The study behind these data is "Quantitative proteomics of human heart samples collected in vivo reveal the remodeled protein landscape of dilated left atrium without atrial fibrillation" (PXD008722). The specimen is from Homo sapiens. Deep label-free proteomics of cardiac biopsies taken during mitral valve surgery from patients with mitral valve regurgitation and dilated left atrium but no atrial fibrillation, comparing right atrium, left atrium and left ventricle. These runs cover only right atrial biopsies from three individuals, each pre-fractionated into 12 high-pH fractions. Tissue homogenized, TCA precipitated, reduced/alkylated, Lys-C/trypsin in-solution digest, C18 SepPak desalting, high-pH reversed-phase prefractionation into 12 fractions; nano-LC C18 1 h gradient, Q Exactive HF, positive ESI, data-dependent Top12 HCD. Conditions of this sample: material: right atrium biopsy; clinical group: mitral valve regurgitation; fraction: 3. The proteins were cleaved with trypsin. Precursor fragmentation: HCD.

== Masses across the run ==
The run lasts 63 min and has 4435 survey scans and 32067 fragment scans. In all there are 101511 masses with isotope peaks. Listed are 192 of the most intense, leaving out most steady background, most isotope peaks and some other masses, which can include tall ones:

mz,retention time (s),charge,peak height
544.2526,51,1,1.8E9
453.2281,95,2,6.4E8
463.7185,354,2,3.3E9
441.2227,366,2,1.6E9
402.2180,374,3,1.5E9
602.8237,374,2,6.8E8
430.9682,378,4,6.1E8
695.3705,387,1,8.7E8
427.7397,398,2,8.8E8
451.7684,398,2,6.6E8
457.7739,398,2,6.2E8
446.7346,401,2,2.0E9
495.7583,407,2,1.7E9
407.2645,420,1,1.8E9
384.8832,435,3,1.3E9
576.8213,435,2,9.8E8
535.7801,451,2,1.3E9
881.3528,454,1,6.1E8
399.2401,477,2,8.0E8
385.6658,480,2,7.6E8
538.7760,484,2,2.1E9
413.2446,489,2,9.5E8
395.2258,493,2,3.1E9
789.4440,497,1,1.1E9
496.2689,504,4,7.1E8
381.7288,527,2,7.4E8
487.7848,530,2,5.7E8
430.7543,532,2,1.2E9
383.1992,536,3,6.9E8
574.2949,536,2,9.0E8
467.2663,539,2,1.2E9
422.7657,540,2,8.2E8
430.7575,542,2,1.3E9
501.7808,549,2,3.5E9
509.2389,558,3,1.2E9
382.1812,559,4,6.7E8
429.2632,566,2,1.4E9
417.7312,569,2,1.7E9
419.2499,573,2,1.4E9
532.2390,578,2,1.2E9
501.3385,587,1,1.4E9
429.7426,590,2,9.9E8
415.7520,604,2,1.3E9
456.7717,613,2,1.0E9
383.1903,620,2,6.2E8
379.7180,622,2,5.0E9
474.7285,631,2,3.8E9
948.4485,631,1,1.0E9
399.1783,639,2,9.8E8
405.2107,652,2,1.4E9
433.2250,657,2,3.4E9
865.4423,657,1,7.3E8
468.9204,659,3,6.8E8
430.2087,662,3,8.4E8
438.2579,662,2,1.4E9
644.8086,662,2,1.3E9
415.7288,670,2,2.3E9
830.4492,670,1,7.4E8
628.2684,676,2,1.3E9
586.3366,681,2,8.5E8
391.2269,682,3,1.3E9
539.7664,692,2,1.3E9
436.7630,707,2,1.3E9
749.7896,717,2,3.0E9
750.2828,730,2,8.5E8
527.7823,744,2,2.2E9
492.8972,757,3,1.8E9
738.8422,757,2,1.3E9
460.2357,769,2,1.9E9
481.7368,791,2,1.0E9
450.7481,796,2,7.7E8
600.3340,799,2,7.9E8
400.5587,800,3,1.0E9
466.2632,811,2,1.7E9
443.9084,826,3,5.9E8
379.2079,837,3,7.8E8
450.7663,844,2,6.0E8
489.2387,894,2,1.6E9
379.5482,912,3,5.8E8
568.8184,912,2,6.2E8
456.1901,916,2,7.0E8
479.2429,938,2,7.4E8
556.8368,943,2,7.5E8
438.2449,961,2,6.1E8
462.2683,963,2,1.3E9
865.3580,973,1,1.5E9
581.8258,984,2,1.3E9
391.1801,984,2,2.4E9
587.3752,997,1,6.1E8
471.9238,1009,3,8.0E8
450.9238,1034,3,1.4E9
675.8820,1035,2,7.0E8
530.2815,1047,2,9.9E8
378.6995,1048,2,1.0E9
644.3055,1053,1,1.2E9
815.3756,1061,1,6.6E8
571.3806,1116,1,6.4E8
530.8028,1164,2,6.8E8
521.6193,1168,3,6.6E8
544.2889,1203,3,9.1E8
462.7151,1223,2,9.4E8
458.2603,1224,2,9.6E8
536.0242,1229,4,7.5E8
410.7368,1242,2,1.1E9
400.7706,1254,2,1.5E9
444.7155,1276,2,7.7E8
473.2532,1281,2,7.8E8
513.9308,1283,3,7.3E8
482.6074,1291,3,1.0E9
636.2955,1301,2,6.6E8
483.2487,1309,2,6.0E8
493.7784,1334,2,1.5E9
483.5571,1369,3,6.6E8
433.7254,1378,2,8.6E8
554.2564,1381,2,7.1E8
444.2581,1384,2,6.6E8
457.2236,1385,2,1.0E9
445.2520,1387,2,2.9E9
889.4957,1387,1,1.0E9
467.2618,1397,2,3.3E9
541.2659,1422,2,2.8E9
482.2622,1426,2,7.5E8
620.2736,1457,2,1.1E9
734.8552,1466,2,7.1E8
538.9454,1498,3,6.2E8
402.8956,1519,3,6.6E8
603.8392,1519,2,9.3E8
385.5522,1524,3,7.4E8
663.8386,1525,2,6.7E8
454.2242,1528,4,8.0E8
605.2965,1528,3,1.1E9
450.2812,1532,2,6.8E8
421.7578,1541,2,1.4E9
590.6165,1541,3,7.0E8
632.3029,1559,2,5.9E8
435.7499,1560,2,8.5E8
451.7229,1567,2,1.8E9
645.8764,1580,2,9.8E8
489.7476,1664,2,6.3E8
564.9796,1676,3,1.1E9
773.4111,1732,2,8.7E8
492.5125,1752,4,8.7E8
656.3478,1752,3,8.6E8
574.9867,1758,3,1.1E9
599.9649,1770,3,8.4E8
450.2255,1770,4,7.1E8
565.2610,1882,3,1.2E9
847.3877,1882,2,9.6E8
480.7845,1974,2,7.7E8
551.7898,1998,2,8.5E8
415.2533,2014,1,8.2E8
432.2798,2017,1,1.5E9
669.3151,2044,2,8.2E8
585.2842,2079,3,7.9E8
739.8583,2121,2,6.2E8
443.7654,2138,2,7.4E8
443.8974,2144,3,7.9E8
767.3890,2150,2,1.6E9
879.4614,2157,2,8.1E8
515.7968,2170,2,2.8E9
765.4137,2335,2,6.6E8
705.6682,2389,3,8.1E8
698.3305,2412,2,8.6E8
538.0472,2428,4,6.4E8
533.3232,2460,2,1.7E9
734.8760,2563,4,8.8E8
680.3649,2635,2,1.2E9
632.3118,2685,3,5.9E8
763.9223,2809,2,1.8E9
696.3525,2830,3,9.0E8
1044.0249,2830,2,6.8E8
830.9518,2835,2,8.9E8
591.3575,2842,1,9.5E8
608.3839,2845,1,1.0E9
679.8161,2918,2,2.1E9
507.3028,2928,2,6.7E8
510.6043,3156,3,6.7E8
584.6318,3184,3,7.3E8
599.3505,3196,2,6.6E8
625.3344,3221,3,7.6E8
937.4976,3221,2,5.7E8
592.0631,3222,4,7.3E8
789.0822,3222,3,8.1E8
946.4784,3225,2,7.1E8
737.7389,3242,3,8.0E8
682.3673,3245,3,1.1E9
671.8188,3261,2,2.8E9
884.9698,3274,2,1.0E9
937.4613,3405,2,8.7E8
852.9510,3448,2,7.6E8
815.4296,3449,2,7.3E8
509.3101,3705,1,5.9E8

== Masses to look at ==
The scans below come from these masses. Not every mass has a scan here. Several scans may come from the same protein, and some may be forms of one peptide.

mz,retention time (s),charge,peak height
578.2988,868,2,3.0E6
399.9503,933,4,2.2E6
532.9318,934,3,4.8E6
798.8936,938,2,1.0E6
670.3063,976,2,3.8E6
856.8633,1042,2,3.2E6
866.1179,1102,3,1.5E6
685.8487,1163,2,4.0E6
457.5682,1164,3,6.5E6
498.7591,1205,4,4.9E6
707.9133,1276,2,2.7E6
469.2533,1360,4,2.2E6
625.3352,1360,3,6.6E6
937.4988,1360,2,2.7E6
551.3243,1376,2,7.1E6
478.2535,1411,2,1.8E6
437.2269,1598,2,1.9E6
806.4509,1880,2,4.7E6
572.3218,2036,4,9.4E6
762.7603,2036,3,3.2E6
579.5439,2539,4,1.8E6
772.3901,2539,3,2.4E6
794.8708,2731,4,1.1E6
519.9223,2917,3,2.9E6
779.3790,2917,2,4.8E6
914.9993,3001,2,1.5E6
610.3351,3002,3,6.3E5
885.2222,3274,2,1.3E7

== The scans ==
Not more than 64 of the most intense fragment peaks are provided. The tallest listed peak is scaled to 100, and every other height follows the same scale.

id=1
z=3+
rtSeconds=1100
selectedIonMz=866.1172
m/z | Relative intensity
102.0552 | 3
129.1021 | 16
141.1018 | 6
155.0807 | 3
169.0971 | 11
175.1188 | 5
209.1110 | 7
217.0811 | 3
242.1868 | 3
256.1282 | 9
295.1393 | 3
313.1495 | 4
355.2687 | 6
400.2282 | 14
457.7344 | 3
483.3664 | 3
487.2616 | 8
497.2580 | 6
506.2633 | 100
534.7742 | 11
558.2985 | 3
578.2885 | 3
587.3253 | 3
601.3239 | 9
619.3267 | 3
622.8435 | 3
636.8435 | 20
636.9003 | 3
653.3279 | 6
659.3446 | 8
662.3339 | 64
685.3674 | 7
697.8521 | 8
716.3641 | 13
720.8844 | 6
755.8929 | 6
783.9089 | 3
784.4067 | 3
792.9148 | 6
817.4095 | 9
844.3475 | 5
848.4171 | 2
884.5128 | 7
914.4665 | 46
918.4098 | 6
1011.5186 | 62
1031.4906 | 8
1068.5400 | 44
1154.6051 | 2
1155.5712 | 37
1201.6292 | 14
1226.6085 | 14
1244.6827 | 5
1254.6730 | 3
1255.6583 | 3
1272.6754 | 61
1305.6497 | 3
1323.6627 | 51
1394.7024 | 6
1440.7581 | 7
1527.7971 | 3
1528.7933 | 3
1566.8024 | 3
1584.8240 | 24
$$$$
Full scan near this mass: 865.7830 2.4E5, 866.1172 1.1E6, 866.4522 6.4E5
Matched peaks: 175.1188: y1 | 400.2282: y3 | 487.2616: y4 | 558.2985: y5 | 659.3446: y6 | 716.3641: y7 | 817.4095: y8 | 914.4665: y9 | 457.7344: y9 2+ | 1011.5186: y10 | 506.2633: y10 2+ | 1068.5400: y11 | 534.7742: y11 2+ | 1155.5712: y12 | 578.2885: y12 2+ | 1226.6085: y13 | 1323.6627: y14 | 662.3339: y14 2+ | 1394.7024: y15 | 697.8521: y15 2+ | 242.1868: b2 | 355.2687: b3 | 483.3664: b4 | 884.5128: b8 | 1201.6292: b11 | 601.3239: b11 2+ | 1272.6754: b12 | 636.8435: b12 2+ | 685.3674: b13 2+ | 1440.7581: b14 | 720.8844: b14 2+ | 1527.7971: b15 | 1584.8240: b16 | 792.9148: b16 2+ | 497.2580: y10-H2O 2+ | 1305.6497: y14-H2O | 653.3279: y14-H2O 2+ | 1254.6730: b12-H2O | 1255.6583: b12-NH3 | 755.8929: b15-NH3 2+ | 1566.8024: b16-H2O | 783.9089: b16-H2O 2+ | 784.4067: b16-NH3 2+ | 1244.6827: a12 | 141.1018: int. AP-CO | 155.0807: int. GP | 169.0971: int. AP | 217.0811: int. SE | 256.1282: int. PAS | 295.1393: int. SPQ-H2O | 313.1495: int. SPQ | 102.0552: imm E | 1528.7933: b15 M+1
Possible identities:
#1 KILKGQSESTEAPASGPPTGTASPQR at M+1 (99%)
Source protein: A-kinase anchor protein SPHKAP (SPHKAP, Q2M3C7)

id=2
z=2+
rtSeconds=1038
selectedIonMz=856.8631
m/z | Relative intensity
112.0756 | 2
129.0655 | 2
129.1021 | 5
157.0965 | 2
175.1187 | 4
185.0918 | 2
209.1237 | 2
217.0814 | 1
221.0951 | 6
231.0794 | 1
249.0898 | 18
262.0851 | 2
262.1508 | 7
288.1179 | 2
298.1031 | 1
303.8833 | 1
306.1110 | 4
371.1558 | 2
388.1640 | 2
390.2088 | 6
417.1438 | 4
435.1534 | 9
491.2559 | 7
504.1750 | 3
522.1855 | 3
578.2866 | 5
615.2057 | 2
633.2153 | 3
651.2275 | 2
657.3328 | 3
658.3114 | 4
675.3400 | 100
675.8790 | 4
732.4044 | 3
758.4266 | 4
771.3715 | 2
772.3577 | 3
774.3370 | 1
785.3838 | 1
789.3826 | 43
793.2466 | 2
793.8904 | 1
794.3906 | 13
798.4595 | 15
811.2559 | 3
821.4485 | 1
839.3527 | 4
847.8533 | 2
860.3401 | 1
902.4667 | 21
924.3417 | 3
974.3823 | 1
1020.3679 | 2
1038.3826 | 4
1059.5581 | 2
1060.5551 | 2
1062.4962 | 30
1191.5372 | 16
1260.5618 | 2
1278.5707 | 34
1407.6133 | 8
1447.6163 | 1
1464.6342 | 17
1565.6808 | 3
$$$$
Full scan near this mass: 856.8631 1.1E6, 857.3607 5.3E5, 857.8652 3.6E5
Matched peaks: 175.1187: y1 | 262.1508: y2 | 390.2088: y3 | 491.2559: y4 | 578.2866: y5 | 675.3400: y6 | 789.3826: y7 | 902.4667: y8 | 1062.4962: y9 | 1191.5372: y10 | 1278.5707: y11 | 1407.6133: y12 | 1464.6342: y13 | 1565.6808: y14 | 249.0898: b2 | 306.1110: b3 | 435.1534: b4 | 522.1855: b5 | 651.2275: b6 | 811.2559: b7 | 924.3417: b8 | 1038.3826: b9 | 657.3328: y6-H2O | 658.3114: y6-NH3 | 771.3715: y7-H2O | 772.3577: y7-NH3 | 1260.5618: y11-H2O | 1447.6163: y13-NH3 | 774.3370: y14-H2O 2+ | 185.0918: b2-CH4SO | 231.0794: b2-H2O | 371.1558: b4-CH4SO | 417.1438: b4-H2O | 504.1750: b5-H2O | 633.2153: b6-H2O | 793.2466: b7-H2O | 860.3401: b8-CH4SO | 974.3823: b9-CH4SO | 1020.3679: b9-H2O | 221.0951: a2 | 847.8533: precursor-H2O 2+ | 217.0814: int. ES | 288.1179: int. TGE | 388.1640: int. C(cam)LN
Possible identities:
#1 M(ox)TGESEC(cam)LNPSTQSR (99%)
Source protein: STE20-like serine/threonine-protein kinase (SLK, Q9H2G2)

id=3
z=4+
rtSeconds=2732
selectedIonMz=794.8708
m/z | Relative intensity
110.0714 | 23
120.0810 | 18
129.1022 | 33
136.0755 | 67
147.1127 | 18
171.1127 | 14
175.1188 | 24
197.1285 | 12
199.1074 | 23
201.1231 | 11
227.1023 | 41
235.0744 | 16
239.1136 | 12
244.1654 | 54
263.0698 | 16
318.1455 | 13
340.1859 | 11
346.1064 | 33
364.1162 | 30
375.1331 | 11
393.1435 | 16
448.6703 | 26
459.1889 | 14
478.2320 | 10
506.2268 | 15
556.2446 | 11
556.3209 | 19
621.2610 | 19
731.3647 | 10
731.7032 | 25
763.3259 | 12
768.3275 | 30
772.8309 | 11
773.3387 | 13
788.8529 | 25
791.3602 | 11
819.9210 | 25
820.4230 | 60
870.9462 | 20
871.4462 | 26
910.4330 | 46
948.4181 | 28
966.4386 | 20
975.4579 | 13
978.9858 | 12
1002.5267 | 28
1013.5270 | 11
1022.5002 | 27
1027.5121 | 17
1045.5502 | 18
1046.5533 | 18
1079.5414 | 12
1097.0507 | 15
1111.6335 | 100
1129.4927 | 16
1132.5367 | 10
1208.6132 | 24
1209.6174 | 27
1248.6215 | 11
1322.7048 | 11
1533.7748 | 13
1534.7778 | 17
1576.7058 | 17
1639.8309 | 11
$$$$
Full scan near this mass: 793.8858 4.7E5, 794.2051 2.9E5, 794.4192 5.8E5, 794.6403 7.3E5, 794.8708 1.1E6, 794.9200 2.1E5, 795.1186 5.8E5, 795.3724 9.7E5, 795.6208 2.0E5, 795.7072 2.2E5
Matched peaks: 147.1127: y1 | 244.1654: y2 | 910.4330: y15 2+ | 621.2610: b5 | 768.3275: b6 | 966.4386: b8 | 1129.4927: b9 | 129.1022: y1-H2O | 948.4181: b8-H2O | 556.2446: b9-H2O 2+ | 239.1136: a2 | 110.0714: imm H | 120.0810: imm F | 136.0755: imm Y
Possible identities:
#1 HQ(deam)PQEFPTYVEPTNDEIC(cam)EAFRKDPK (60%)
#2 HQPQ(deam)EFPTYVEPTNDEIC(cam)EAFRKDPK (30%)
Source protein: Vitamin D-binding protein (GC, P02774)

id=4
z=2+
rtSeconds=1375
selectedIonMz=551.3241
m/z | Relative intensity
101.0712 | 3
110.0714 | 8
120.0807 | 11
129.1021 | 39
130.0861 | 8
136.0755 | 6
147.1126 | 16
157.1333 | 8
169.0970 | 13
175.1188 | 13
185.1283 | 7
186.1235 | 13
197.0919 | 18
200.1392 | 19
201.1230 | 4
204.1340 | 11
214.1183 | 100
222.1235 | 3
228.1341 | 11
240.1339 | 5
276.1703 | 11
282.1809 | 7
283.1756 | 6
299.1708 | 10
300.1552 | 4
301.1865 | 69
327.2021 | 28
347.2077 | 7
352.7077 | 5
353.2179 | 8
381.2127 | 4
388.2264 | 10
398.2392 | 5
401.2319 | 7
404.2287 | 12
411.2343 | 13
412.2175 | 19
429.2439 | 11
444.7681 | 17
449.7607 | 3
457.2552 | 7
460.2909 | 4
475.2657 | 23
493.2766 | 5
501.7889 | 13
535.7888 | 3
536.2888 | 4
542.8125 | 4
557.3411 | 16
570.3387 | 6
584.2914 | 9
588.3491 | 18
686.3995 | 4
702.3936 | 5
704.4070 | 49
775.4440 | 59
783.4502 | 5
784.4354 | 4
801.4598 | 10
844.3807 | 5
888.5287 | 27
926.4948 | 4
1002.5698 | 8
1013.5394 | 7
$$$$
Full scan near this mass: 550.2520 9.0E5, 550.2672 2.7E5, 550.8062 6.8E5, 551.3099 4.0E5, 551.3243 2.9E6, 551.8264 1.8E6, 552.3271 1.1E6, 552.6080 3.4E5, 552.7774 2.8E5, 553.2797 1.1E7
Matched peaks: 147.1126: y1 | 204.1340: y2 | 301.1865: y3 | 429.2439: y4 | 557.3411: y5 | 704.4070: y6 | 352.7077: y6 2+ | 775.4440: y7 | 388.2264: y7 2+ | 888.5287: y8 | 444.7681: y8 2+ | 1002.5698: y9 | 501.7889: y9 2+ | 214.1183: b2 | 327.2021: b3 | 398.2392: b4 | 801.4598: b7 | 401.2319: b7 2+ | 449.7607: b8 2+ | 129.1021: y1-H2O | 130.0861: y1-NH3 | 283.1756: y3-H2O | 411.2343: y4-H2O | 412.2175: y4-NH3 | 493.2766: y9-NH3 2+ | 197.0919: b2-NH3 | 381.2127: b4-NH3 | 783.4502: b7-H2O | 784.4354: b7-NH3 | 186.1235: a2 | 542.8125: precursor-NH3 2+ | 157.1333: int. LA-CO | 185.1283: int. LA | 200.1392: int. NL-CO | 228.1341: int. NL | 276.1703: int. FK | 299.1708: int. NLA | 347.2077: int. AFK | 404.2287: int. FKQ | 460.2909: int. LAFK | 475.2657: int. AFKQ | 101.0712: imm Q | 120.0807: imm F
Possible identities:
#1 VNLAFKQPGK (99%)
Source protein: Vacuolar protein sorting-associated protein 26A (VPS26A, O75436)

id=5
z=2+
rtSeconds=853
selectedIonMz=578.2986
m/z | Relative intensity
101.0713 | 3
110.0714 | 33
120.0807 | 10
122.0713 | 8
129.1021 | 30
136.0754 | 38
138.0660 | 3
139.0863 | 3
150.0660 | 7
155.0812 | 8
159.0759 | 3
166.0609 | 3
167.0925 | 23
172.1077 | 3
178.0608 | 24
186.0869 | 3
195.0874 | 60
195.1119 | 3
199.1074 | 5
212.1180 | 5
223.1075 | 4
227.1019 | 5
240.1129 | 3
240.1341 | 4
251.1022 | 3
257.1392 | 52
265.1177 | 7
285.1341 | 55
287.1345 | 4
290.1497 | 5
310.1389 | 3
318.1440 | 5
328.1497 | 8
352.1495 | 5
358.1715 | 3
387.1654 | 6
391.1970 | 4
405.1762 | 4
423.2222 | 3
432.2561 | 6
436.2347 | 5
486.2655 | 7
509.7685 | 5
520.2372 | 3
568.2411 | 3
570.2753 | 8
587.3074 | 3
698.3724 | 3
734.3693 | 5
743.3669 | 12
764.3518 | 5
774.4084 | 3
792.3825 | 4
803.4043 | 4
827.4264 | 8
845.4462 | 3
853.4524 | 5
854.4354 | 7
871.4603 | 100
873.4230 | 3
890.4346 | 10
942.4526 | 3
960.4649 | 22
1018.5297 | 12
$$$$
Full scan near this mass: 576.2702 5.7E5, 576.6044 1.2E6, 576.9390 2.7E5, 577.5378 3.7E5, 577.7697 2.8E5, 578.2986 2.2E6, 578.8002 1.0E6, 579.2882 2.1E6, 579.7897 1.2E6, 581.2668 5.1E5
Matched peaks: 432.2561: y3 | 774.4084: y6 | 871.4603: y7 | 436.2347: y7 2+ | 1018.5297: y8 | 509.7685: y8 2+ | 285.1341: b2 | 129.1021: y1-H2O | 853.4524: y7-H2O | 854.4354: y7-NH3 | 257.1392: a2 | 110.0714: imm H | 120.0807: imm F
Possible identities:
#1 HFPNIDREK (98%)
Source protein: Cytoplasmic dynein 1 heavy chain 1 (DYNC1H1, Q14204)

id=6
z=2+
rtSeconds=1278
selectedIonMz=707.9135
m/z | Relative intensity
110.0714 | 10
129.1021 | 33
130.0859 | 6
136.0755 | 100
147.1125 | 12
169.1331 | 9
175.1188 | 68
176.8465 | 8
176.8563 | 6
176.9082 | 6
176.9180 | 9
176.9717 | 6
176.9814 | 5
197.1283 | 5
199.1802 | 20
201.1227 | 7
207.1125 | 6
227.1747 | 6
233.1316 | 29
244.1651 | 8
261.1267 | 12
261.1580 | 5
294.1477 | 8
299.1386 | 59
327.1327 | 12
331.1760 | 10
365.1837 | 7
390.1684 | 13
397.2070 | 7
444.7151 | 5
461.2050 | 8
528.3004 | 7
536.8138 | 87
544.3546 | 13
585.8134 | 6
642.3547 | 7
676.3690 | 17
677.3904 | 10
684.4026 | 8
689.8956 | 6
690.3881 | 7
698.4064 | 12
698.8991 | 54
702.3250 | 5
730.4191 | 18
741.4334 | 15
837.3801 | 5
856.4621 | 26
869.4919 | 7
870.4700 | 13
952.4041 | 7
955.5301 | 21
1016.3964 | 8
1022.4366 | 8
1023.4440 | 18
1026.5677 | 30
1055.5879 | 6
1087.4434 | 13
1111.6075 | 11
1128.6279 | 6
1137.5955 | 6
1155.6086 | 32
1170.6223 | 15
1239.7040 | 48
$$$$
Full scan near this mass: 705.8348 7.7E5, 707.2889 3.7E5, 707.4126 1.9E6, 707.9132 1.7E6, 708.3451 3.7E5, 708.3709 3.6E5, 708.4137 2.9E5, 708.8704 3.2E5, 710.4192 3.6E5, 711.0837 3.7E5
Matched peaks: 175.1188: y1 | 544.3546: y4 | 730.4191: y6 | 536.8138: y9 2+ | 227.1747: b2 | 528.3004: b5 | 684.4026: b6 | 870.4700: b8 | 1111.6075: b10 | 1239.7040: b11 | 869.4919: y7-NH3 | 1055.5879: y9-NH3 | 1170.6223: y10-NH3 | 585.8134: y10-NH3 2+ | 642.3547: y11-NH3 2+ | 199.1802: a2 | 698.4064: precursor-H2O 2+ | 698.8991: precursor-NH3 2+
Possible identities:
#1 IIDSVRGELQKR at M+1 (99%)
Source protein: Cytoplasmic dynein 1 heavy chain 1 (DYNC1H1, Q14204)

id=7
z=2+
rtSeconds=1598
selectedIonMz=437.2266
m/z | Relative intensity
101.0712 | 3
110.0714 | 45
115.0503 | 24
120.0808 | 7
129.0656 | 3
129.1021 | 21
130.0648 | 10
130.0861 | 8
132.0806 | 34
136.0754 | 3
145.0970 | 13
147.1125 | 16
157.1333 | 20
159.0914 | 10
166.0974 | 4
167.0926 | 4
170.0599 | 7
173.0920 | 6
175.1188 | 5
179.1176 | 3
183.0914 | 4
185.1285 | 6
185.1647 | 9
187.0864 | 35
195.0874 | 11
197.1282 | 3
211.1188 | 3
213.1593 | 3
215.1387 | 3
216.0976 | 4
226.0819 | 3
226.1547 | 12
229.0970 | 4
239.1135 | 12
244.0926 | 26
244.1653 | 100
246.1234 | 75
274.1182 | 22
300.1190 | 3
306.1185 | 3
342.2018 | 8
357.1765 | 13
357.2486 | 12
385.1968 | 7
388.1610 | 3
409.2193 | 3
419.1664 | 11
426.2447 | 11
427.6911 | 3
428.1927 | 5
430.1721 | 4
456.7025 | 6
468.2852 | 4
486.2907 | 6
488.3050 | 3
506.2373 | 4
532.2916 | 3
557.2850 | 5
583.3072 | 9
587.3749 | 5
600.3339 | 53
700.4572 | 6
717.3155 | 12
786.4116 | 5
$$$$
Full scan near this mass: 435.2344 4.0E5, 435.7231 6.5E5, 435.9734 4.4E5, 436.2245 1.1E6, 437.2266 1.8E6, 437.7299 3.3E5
Matched peaks: 147.1125: y1 | 244.1653: y2 | 357.2486: y3 | 486.2907: y4 | 600.3339: y5 | 786.4116: y6 | 274.1182: b2 | 388.1610: b3 | 129.1021: y1-H2O | 130.0861: y1-NH3 | 226.1547: y2-H2O | 468.2852: y4-H2O | 583.3072: y5-NH3 | 385.1968: y6-NH3 2+ | 246.1234: a2 | 216.0976: int. NE-CO | 226.0819: int. NE-H2O | 244.0926: int. NE | 357.1765: int. NEL | 430.1721: int. WNE | 159.0914: imm W
Possible identities:
#1 SWNELPK (99%)
Source protein: A-kinase anchor protein SPHKAP (SPHKAP, Q2M3C7)

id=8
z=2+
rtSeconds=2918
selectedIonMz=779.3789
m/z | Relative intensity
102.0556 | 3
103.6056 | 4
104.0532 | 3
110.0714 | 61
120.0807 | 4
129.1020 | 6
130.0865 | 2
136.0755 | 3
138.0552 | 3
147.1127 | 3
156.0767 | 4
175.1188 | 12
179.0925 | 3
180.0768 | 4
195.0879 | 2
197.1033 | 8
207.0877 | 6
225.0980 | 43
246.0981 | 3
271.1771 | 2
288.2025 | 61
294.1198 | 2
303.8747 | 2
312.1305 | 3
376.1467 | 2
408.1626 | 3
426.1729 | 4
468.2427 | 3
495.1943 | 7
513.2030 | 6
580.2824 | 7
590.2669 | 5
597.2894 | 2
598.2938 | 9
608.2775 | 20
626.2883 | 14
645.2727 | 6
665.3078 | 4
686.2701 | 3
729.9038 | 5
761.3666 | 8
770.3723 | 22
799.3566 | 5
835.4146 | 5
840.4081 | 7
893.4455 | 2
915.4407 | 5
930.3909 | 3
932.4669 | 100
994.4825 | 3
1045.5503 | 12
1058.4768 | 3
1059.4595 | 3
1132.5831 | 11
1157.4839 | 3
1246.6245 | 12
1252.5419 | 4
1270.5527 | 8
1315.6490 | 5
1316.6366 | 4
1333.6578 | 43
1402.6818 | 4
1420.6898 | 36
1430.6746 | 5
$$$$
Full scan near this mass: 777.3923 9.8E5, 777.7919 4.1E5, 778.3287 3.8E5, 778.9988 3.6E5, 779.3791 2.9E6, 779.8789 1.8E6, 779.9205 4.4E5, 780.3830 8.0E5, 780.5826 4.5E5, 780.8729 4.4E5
Matched peaks: 175.1188: y1 | 288.2025: y2 | 665.3078: y5 | 835.4146: y7 | 932.4669: y8 | 1045.5503: y9 | 1132.5831: y10 | 1246.6245: y11 | 1333.6578: y12 | 1420.6898: y13 | 225.0980: b2 | 312.1305: b3 | 426.1729: b4 | 513.2030: b5 | 626.2883: b6 | 893.4455: b9 | 1270.5527: b12 | 271.1771: y2-NH3 | 761.3666: y6-NH3 | 915.4407: y8-NH3 | 1315.6490: y12-H2O | 1316.6366: y12-NH3 | 1402.6818: y13-H2O | 207.0877: b2-H2O | 294.1198: b3-H2O | 408.1626: b4-H2O | 495.1943: b5-H2O | 608.2775: b6-H2O | 1252.5419: b12-H2O | 197.1033: a2 | 598.2938: a6 | 770.3723: precursor-H2O 2+ | 376.1467: int. SSNS | 645.2727: int. PGLMMD | 104.0532: imm M | 110.0714: imm H
Possible identities:
#1 HSSNSLPGLMMDLR (99%)
Source protein: Vacuolar protein sorting-associated protein 45 (VPS45, Q9NRW7)

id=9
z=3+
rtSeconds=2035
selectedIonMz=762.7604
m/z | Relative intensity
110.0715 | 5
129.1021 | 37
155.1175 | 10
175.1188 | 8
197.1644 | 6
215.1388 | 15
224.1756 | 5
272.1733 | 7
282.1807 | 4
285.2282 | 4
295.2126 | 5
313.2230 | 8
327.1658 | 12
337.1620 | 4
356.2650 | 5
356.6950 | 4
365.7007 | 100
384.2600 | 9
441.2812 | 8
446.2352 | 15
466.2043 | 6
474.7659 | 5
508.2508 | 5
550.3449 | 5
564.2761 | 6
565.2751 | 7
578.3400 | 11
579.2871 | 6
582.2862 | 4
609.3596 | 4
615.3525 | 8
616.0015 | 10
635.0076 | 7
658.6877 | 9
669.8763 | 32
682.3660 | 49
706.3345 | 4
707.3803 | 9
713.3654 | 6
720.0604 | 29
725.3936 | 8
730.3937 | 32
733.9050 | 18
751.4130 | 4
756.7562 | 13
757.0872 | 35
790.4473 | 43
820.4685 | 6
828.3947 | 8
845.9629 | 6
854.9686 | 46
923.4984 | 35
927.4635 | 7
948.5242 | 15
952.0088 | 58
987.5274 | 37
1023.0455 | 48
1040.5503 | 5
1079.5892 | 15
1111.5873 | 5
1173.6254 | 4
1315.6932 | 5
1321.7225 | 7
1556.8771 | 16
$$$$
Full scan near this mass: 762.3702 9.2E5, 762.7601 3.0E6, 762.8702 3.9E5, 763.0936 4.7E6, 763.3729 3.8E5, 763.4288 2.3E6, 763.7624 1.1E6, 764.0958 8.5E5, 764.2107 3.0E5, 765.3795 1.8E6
Matched peaks: 175.1188: y1 | 446.2352: y4 | 730.3937: y6 | 365.7007: y6 2+ | 669.8763: y12 2+ | 733.9050: y13 2+ | 790.4473: y14 2+ | 854.9686: y15 2+ | 923.4984: y16 2+ | 952.0088: y17 2+ | 987.5274: y18 2+ | 658.6877: y18 3+ | 1023.0455: y19 2+ | 682.3660: y19 3+ | 1079.5892: y20 2+ | 720.0604: y20 3+ | 313.2230: b3 | 384.2600: b4 | 441.2812: b5 | 578.3400: b6 | 707.3803: b7 | 820.4685: b8 | 948.5242: b9 | 474.7659: b9 2+ | 615.3525: b12 2+ | 1556.8771: b15 | 713.3654: y6-NH3 | 356.6950: y6-H2O 2+ | 828.3947: y7-NH3 | 927.4635: y8-NH3 | 1040.5503: y9-NH3 | 1111.5873: y10-NH3 | 1321.7225: y12-NH3 | 725.3936: y13-NH3 2+ | 845.9629: y15-H2O 2+ | 224.1756: b2-H2O | 295.2126: b3-H2O | 285.2282: a3 | 356.2650: a4 | 550.3449: a6 | 756.7562: precursor-H2O 3+ | 757.0872: precursor-NH3 3+ | 282.1807: int. PLA | 337.1620: int. AAGH | 508.2508: int. HELQ | 609.3596: int. PLAIVD | 110.0715: imm H
Possible identities:
#1 KLAAGHELQPLAIVDQRPSSR (99%)
Source protein: Gap junction alpha-1 protein (GJA1, P17302)

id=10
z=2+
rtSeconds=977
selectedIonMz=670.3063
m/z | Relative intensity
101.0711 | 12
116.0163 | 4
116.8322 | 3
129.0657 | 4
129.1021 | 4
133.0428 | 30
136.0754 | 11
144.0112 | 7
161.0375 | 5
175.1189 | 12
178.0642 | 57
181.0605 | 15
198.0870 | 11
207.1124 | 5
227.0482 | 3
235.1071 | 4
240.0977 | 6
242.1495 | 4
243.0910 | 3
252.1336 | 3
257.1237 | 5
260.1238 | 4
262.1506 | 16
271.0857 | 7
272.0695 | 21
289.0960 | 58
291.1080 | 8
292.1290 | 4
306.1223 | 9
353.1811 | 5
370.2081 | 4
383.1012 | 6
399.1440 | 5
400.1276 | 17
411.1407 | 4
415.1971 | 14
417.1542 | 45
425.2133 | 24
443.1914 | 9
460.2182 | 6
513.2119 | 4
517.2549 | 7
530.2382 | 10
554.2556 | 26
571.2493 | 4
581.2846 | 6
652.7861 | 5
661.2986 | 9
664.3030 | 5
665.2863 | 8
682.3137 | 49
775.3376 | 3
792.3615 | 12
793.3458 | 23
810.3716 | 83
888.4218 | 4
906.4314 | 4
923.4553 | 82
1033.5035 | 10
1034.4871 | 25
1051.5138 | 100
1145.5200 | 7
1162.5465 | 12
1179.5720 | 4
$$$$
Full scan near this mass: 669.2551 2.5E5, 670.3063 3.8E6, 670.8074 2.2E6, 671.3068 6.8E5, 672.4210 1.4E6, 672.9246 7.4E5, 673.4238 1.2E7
Matched peaks: 175.1189: y1 | 262.1506: y2 | 425.2133: y3 | 554.2556: y4 | 682.3137: y5 | 810.3716: y6 | 923.4553: y7 | 1051.5138: y8 | 1179.5720: y9 | 289.0960: b2 | 417.1542: b3 | 530.2382: b4 | 664.3030: y5-H2O | 665.2863: y5-NH3 | 792.3615: y6-H2O | 793.3458: y6-NH3 | 906.4314: y7-NH3 | 1033.5035: y8-H2O | 1034.4871: y8-NH3 | 517.2549: y8-H2O 2+ | 1162.5465: y9-NH3 | 581.2846: y9-H2O 2+ | 271.0857: b2-H2O | 272.0695: b2-NH3 | 399.1440: b3-H2O | 400.1276: b3-NH3 | 513.2119: b4-NH3 | 133.0428: a1 | 661.2986: precursor-H2O 2+ | 242.1495: int. QL | 257.1237: int. QQ | 370.2081: int. QQL | 101.0711: imm Q | 136.0754: imm Y
Possible identities:
#1 C(cam)QQLQQEYSR (99%)
Source protein: CDK5 regulatory subunit-associated protein 3 (CDK5RAP3, Q96JB5)

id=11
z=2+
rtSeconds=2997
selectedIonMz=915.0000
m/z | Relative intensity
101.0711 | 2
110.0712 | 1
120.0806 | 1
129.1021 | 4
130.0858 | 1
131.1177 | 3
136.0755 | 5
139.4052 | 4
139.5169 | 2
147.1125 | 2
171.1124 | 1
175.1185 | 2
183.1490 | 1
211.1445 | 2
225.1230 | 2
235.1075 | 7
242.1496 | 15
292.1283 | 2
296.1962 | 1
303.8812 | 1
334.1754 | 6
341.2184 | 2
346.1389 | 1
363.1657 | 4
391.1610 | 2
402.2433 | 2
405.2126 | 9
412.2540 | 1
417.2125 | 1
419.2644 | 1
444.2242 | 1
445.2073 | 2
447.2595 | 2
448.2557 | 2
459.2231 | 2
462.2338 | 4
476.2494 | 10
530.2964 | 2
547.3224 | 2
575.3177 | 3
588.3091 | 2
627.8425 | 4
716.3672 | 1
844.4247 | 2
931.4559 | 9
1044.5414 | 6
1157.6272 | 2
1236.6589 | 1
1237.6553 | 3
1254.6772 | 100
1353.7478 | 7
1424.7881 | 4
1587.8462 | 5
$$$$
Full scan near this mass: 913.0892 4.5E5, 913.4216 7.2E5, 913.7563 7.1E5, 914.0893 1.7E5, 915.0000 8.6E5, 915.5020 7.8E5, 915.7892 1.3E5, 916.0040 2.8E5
Matched peaks: 175.1185: y1 | 402.2433: y4 | 588.3091: y6 | 716.3672: y7 | 844.4247: y8 | 931.4559: y9 | 1044.5414: y10 | 1157.6272: y11 | 1254.6772: y12 | 627.8425: y12 2+ | 1353.7478: y13 | 1424.7881: y14 | 1587.8462: y15 | 242.1496: b2 | 405.2126: b3 | 476.2494: b4 | 575.3177: b5 | 1236.6589: y12-H2O | 1237.6553: y12-NH3 | 225.1230: b2-NH3 | 459.2231: b4-NH3 | 448.2557: a4 | 547.3224: a5 | 171.1124: int. AV | 183.1490: int. PI-CO | 211.1445: int. PI | 235.1075: int. YA | 292.1283: int. QY | 334.1754: int. YAV | 363.1657: int. QYA | 462.2338: int. QYAV | 101.0711: imm Q | 136.0755: imm Y
Possible identities:
#1 LQYAVPIISQQGEVAGR (99%)
Source protein: Kinesin-like protein KIF13A (KIF13A, Q9H1H9)

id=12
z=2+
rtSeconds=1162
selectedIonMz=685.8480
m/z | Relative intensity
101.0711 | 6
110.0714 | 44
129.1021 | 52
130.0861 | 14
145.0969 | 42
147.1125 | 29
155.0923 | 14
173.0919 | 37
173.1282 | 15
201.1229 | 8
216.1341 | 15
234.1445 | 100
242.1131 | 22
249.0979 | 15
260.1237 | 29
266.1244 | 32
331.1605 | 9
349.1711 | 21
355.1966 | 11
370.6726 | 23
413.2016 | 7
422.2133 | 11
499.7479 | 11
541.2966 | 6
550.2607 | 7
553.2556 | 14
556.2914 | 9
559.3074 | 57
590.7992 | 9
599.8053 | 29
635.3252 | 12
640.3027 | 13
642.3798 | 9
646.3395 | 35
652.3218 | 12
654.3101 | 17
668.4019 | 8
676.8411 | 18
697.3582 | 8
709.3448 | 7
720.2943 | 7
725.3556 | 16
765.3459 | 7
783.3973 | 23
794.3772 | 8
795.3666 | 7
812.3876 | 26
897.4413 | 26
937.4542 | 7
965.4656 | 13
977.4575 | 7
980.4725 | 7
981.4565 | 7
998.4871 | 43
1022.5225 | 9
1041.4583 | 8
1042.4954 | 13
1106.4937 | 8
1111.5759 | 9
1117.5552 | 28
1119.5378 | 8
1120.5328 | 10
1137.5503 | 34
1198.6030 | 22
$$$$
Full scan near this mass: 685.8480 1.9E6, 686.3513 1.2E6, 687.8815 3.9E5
Matched peaks: 147.1125: y1 | 234.1445: y2 | 349.1711: y3 | 559.3074: y5 | 646.3395: y6 | 783.3973: y7 | 897.4413: y8 | 998.4871: y9 | 499.7479: y9 2+ | 1111.5759: y10 | 556.2914: y10 2+ | 1198.6030: y11 | 599.8053: y11 2+ | 635.3252: y12 2+ | 173.0919: b2 | 260.1237: b3 | 725.3556: b7 | 812.3876: b8 | 1022.5225: b10 | 1137.5503: b11 | 129.1021: y1-H2O | 130.0861: y1-NH3 | 216.1341: y2-H2O | 331.1605: y3-H2O | 541.2966: y5-H2O | 980.4725: y9-H2O | 981.4565: y9-NH3 | 590.7992: y11-H2O 2+ | 242.1131: b3-H2O | 355.1966: b4-H2O | 794.3772: b8-H2O | 795.3666: b8-NH3 | 1119.5378: b11-H2O | 1120.5328: b11-NH3 | 145.0969: a2 | 697.3582: a7 | 676.8411: precursor-H2O 2+ | 173.1282: int. SL-CO | 201.1229: int. SL | 413.2016: int. SPLD | 110.0714: imm H
Possible identities:
#1 TASLTNHSPLDSK (99%)
Source protein: A-kinase anchor protein SPHKAP (SPHKAP, Q2M3C7)

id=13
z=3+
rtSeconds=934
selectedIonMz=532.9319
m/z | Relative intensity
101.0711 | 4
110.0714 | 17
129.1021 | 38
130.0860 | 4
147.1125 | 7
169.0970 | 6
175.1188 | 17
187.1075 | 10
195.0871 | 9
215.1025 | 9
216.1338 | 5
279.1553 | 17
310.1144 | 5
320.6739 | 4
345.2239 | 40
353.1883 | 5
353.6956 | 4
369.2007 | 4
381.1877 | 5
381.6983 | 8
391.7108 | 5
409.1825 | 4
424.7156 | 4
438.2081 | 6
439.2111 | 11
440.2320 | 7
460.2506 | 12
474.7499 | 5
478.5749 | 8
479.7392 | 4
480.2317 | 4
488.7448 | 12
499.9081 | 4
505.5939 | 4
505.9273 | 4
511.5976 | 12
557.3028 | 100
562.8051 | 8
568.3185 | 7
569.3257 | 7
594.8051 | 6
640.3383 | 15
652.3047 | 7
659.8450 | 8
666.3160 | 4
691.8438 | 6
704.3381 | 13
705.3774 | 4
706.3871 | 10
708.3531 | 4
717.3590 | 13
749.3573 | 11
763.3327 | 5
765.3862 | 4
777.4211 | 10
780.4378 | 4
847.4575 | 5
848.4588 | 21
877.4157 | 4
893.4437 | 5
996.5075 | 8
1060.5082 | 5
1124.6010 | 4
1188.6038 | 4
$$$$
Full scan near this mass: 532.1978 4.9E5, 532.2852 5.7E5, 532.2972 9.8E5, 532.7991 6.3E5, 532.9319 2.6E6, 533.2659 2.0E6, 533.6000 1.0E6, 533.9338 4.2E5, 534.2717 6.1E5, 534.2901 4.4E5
Matched peaks: 175.1188: y1 | 345.2239: y3 | 460.2506: y4 | 557.3028: y5 | 279.1553: y5 2+ | 704.3381: y6 | 1060.5082: y9 | 1188.6038: y10 | 594.8051: y10 2+ | 691.8438: y12 2+ | 749.3573: y13 2+ | 499.9081: y13 3+ | 215.1025: b2 | 409.1825: b4 | 652.3047: b6 | 765.3862: b7 | 893.4437: b8 | 640.3383: y6-CH4SO | 996.5075: y9-CH4SO | 1124.6010: y10-CH4SO | 562.8051: y10-CH4SO 2+ | 659.8450: y12-CH4SO 2+ | 717.3590: y13-CH4SO 2+ | 187.1075: a2 | 381.1877: a4 | 511.5976: precursor-CH4SO 3+ | 195.0871: int. GH | 310.1144: int. DGH | 438.2081: int. DGHK | 101.0711: imm Q | 110.0714: imm H
Possible identities:
#1 VDGHKDIQM(ox)PDGIR (99%)
Source protein: Cytoplasmic dynein 1 heavy chain 1 (DYNC1H1, Q14204)

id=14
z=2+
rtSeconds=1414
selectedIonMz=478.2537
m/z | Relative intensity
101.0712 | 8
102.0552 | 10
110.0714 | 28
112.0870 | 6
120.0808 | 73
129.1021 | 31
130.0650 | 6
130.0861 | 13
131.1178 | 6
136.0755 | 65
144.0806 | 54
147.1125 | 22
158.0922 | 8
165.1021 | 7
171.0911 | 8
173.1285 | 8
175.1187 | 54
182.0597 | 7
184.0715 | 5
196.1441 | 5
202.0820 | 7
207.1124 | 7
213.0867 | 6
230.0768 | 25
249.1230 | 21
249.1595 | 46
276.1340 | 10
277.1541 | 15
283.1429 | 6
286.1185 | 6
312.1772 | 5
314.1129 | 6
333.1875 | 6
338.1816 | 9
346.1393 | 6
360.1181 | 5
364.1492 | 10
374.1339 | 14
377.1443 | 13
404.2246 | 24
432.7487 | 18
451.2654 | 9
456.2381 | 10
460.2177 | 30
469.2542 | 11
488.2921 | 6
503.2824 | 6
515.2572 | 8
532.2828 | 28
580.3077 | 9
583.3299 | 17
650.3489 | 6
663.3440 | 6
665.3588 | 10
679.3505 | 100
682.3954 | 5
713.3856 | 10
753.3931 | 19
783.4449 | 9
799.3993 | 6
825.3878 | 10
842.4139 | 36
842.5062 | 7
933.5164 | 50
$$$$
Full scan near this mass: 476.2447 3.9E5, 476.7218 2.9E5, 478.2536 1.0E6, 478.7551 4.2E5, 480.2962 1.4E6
Matched peaks: 175.1187: y1 | 333.1875: y3 | 404.2246: y4 | 532.2828: y5 | 679.3505: y6 | 842.4139: y7 | 277.1541: b2 | 158.0922: y1-NH3 | 515.2572: y5-NH3 | 825.3878: y7-NH3 | 249.1595: a2 | 276.1340: int. FQ | 101.0712: imm Q | 112.0870: imm R-NH3 | 120.0808: imm F | 136.0755: imm Y
Possible identities:
#1 IYFQAASR (99%)
Source protein: Receptor-type tyrosine-protein phosphatase mu (PTPRM, P28827)

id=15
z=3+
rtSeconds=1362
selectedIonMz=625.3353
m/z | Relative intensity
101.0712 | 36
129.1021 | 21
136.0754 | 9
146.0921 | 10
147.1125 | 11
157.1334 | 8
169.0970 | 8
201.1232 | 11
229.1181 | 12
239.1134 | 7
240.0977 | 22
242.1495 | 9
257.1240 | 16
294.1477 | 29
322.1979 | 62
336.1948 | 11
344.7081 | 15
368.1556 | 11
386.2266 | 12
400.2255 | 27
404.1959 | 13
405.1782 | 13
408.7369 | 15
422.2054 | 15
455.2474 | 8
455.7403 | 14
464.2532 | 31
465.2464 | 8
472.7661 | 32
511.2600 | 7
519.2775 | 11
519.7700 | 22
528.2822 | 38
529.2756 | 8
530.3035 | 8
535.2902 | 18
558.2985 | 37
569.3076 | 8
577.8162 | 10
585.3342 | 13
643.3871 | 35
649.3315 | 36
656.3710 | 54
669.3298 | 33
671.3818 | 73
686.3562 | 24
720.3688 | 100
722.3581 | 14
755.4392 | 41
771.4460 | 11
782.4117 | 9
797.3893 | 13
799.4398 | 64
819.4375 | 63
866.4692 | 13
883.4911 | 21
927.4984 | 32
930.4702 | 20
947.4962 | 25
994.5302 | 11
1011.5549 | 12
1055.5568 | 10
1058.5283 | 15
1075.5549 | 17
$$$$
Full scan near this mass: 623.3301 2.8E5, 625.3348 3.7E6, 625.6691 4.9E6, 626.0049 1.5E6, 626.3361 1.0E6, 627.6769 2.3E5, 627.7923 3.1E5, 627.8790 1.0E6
Matched peaks: 147.1125: y1 | 294.1477: y2 | 422.2054: y3 | 535.2902: y4 | 649.3315: y5 | 720.3688: y6 | 819.4375: y7 | 947.4962: y8 | 1075.5549: y9 | 400.2255: b3 | 558.2985: b5 | 671.3818: b6 | 336.1948: b6 2+ | 799.4398: b7 | 927.4984: b8 | 464.2532: b8 2+ | 1055.5568: b9 | 528.2822: b9 2+ | 577.8162: b10 2+ | 129.1021: y1-H2O | 404.1959: y3-H2O | 405.1782: y3-NH3 | 585.3342: y5-CH4SO | 656.3710: y6-CH4SO | 755.4392: y7-CH4SO | 930.4702: y8-NH3 | 1011.5549: y9-CH4SO | 1058.5283: y9-NH3 | 782.4117: b7-NH3 | 455.2474: b8-H2O 2+ | 455.7403: b8-NH3 2+ | 519.2775: b9-H2O 2+ | 519.7700: b9-NH3 2+ | 569.3076: b10-NH3 2+ | 530.3035: a5 | 643.3871: a6 | 771.4460: a7 | 242.1495: int. IQ | 257.1240: int. QQ | 101.0712: imm Q
Possible identities:
#1 RKDSAIQQQVANLQM(ox)K (99%)
Source protein: Cytoplasmic dynein 1 heavy chain 1 (DYNC1H1, Q14204)

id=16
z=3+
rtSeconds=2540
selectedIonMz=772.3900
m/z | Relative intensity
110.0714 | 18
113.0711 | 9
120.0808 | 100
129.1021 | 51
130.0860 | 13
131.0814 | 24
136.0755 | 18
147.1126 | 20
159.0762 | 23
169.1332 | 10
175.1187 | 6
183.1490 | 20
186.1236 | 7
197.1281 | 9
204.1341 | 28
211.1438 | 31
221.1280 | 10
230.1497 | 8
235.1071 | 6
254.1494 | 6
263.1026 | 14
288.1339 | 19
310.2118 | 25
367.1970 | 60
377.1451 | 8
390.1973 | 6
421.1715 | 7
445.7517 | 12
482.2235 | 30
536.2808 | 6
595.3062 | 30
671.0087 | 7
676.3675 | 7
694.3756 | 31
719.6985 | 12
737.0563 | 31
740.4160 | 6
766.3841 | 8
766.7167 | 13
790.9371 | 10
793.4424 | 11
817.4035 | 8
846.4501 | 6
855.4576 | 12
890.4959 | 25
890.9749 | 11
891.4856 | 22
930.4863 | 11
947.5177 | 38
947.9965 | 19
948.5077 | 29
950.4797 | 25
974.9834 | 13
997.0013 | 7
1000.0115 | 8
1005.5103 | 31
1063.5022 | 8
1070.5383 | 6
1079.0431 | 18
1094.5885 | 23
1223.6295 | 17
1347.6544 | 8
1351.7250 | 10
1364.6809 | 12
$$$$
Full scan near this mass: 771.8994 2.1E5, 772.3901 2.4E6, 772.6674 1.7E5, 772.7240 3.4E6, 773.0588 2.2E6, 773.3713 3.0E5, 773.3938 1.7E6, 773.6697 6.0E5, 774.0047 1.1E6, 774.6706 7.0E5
Matched peaks: 147.1126: y1 | 204.1341: y2 | 367.1970: y3 | 482.2235: y4 | 595.3062: y5 | 694.3756: y6 | 793.4424: y7 | 890.4959: y8 | 445.7517: y8 2+ | 947.5177: y9 | 1094.5885: y10 | 1223.6295: y11 | 1351.7250: y12 | 676.3675: y12 2+ | 740.4160: y13 2+ | 790.9371: y14 2+ | 855.4576: y15 2+ | 890.9749: y16 2+ | 947.9965: y17 2+ | 1005.5103: y18 2+ | 1079.0431: y19 2+ | 719.6985: y19 3+ | 159.0762: b2 | 421.1715: b4 | 974.9834: b18 2+ | 129.1021: y1-H2O | 130.0860: y1-NH3 | 186.1236: y2-H2O | 930.4863: y9-NH3 | 846.4501: y15-H2O 2+ | 997.0013: y18-NH3 2+ | 1070.5383: y19-NH3 2+ | 288.1339: b3-H2O | 131.0814: a2 | 766.3841: precursor-H2O 3+ | 766.7167: precursor-NH3 3+ | 169.1332: int. PV-CO | 197.1281: int. PV | 230.1497: int. TK | 235.1071: int. FD-CO | 254.1494: int. GPV | 263.1026: int. FD | 377.1451: int. FDN | 120.0808: imm F | 136.0755: imm Y
Possible identities:
#1 GTFDNAETKKEFGPVVIDYGK (99%)
Source protein: Cytoplasmic dynein 1 heavy chain 1 (DYNC1H1, Q14204)

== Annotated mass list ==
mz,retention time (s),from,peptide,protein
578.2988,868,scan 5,HFPNIDREK,DYNC1H1
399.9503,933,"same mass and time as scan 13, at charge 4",VDGHKDIQM(ox)PDGIR,DYNC1H1
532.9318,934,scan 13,VDGHKDIQM(ox)PDGIR,DYNC1H1
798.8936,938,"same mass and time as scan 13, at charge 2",VDGHKDIQM(ox)PDGIR,DYNC1H1
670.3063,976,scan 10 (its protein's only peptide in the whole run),C(cam)QQLQQEYSR,CDK5RAP3 (rests on one peptide)
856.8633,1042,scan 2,M(ox)TGESEC(cam)LNPSTQSR,SLK
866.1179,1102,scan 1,KILKGQSESTEAPASGPPTGTASPQR at M+1,SPHKAP
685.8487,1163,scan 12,TASLTNHSPLDSK,SPHKAP
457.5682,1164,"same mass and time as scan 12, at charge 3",TASLTNHSPLDSK,SPHKAP
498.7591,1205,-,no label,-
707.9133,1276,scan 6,IIDSVRGELQKR at M+1,DYNC1H1
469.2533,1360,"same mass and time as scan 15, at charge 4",RKDSAIQQQVANLQM(ox)K,DYNC1H1
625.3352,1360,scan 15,RKDSAIQQQVANLQM(ox)K,DYNC1H1
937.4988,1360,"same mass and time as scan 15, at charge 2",RKDSAIQQQVANLQM(ox)K,DYNC1H1
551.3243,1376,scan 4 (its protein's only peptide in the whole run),VNLAFKQPGK,VPS26A (rests on one peptide)
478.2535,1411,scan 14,IYFQAASR,PTPRM
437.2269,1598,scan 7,SWNELPK,SPHKAP
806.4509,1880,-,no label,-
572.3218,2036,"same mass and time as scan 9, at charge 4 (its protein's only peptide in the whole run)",KLAAGHELQPLAIVDQRPSSR,GJA1 (rests on one peptide)
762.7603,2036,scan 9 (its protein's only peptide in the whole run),KLAAGHELQPLAIVDQRPSSR,GJA1 (rests on one peptide)
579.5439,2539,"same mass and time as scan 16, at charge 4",GTFDNAETKKEFGPVVIDYGK,DYNC1H1
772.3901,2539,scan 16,GTFDNAETKKEFGPVVIDYGK,DYNC1H1
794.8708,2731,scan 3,HQ(deam)PQEFPTYVEPTNDEIC(cam)EAFRKDPK (site uncertain),GC
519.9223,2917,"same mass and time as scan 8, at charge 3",HSSNSLPGLMMDLR,VPS45
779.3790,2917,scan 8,HSSNSLPGLMMDLR,VPS45
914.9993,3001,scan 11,LQYAVPIISQQGEVAGR,KIF13A
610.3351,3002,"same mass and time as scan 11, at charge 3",LQYAVPIISQQGEVAGR,KIF13A
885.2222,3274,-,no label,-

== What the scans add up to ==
- Scans 1, 7 and 12: 3 peptides of A-kinase anchor protein SPHKAP (SPHKAP, Q2M3C7). These scans cover residues 443-449, 1390-1402 and 1581-1606 of its 1700 residues.
- Scans 5, 6, 13, 15 and 16: 5 peptides of Cytoplasmic dynein 1 heavy chain 1 (DYNC1H1, Q14204). These scans cover residues 1091-1111, 1227-1242, 2287-2298, 2857-2865 and 4288-4301 of its 4646 residues.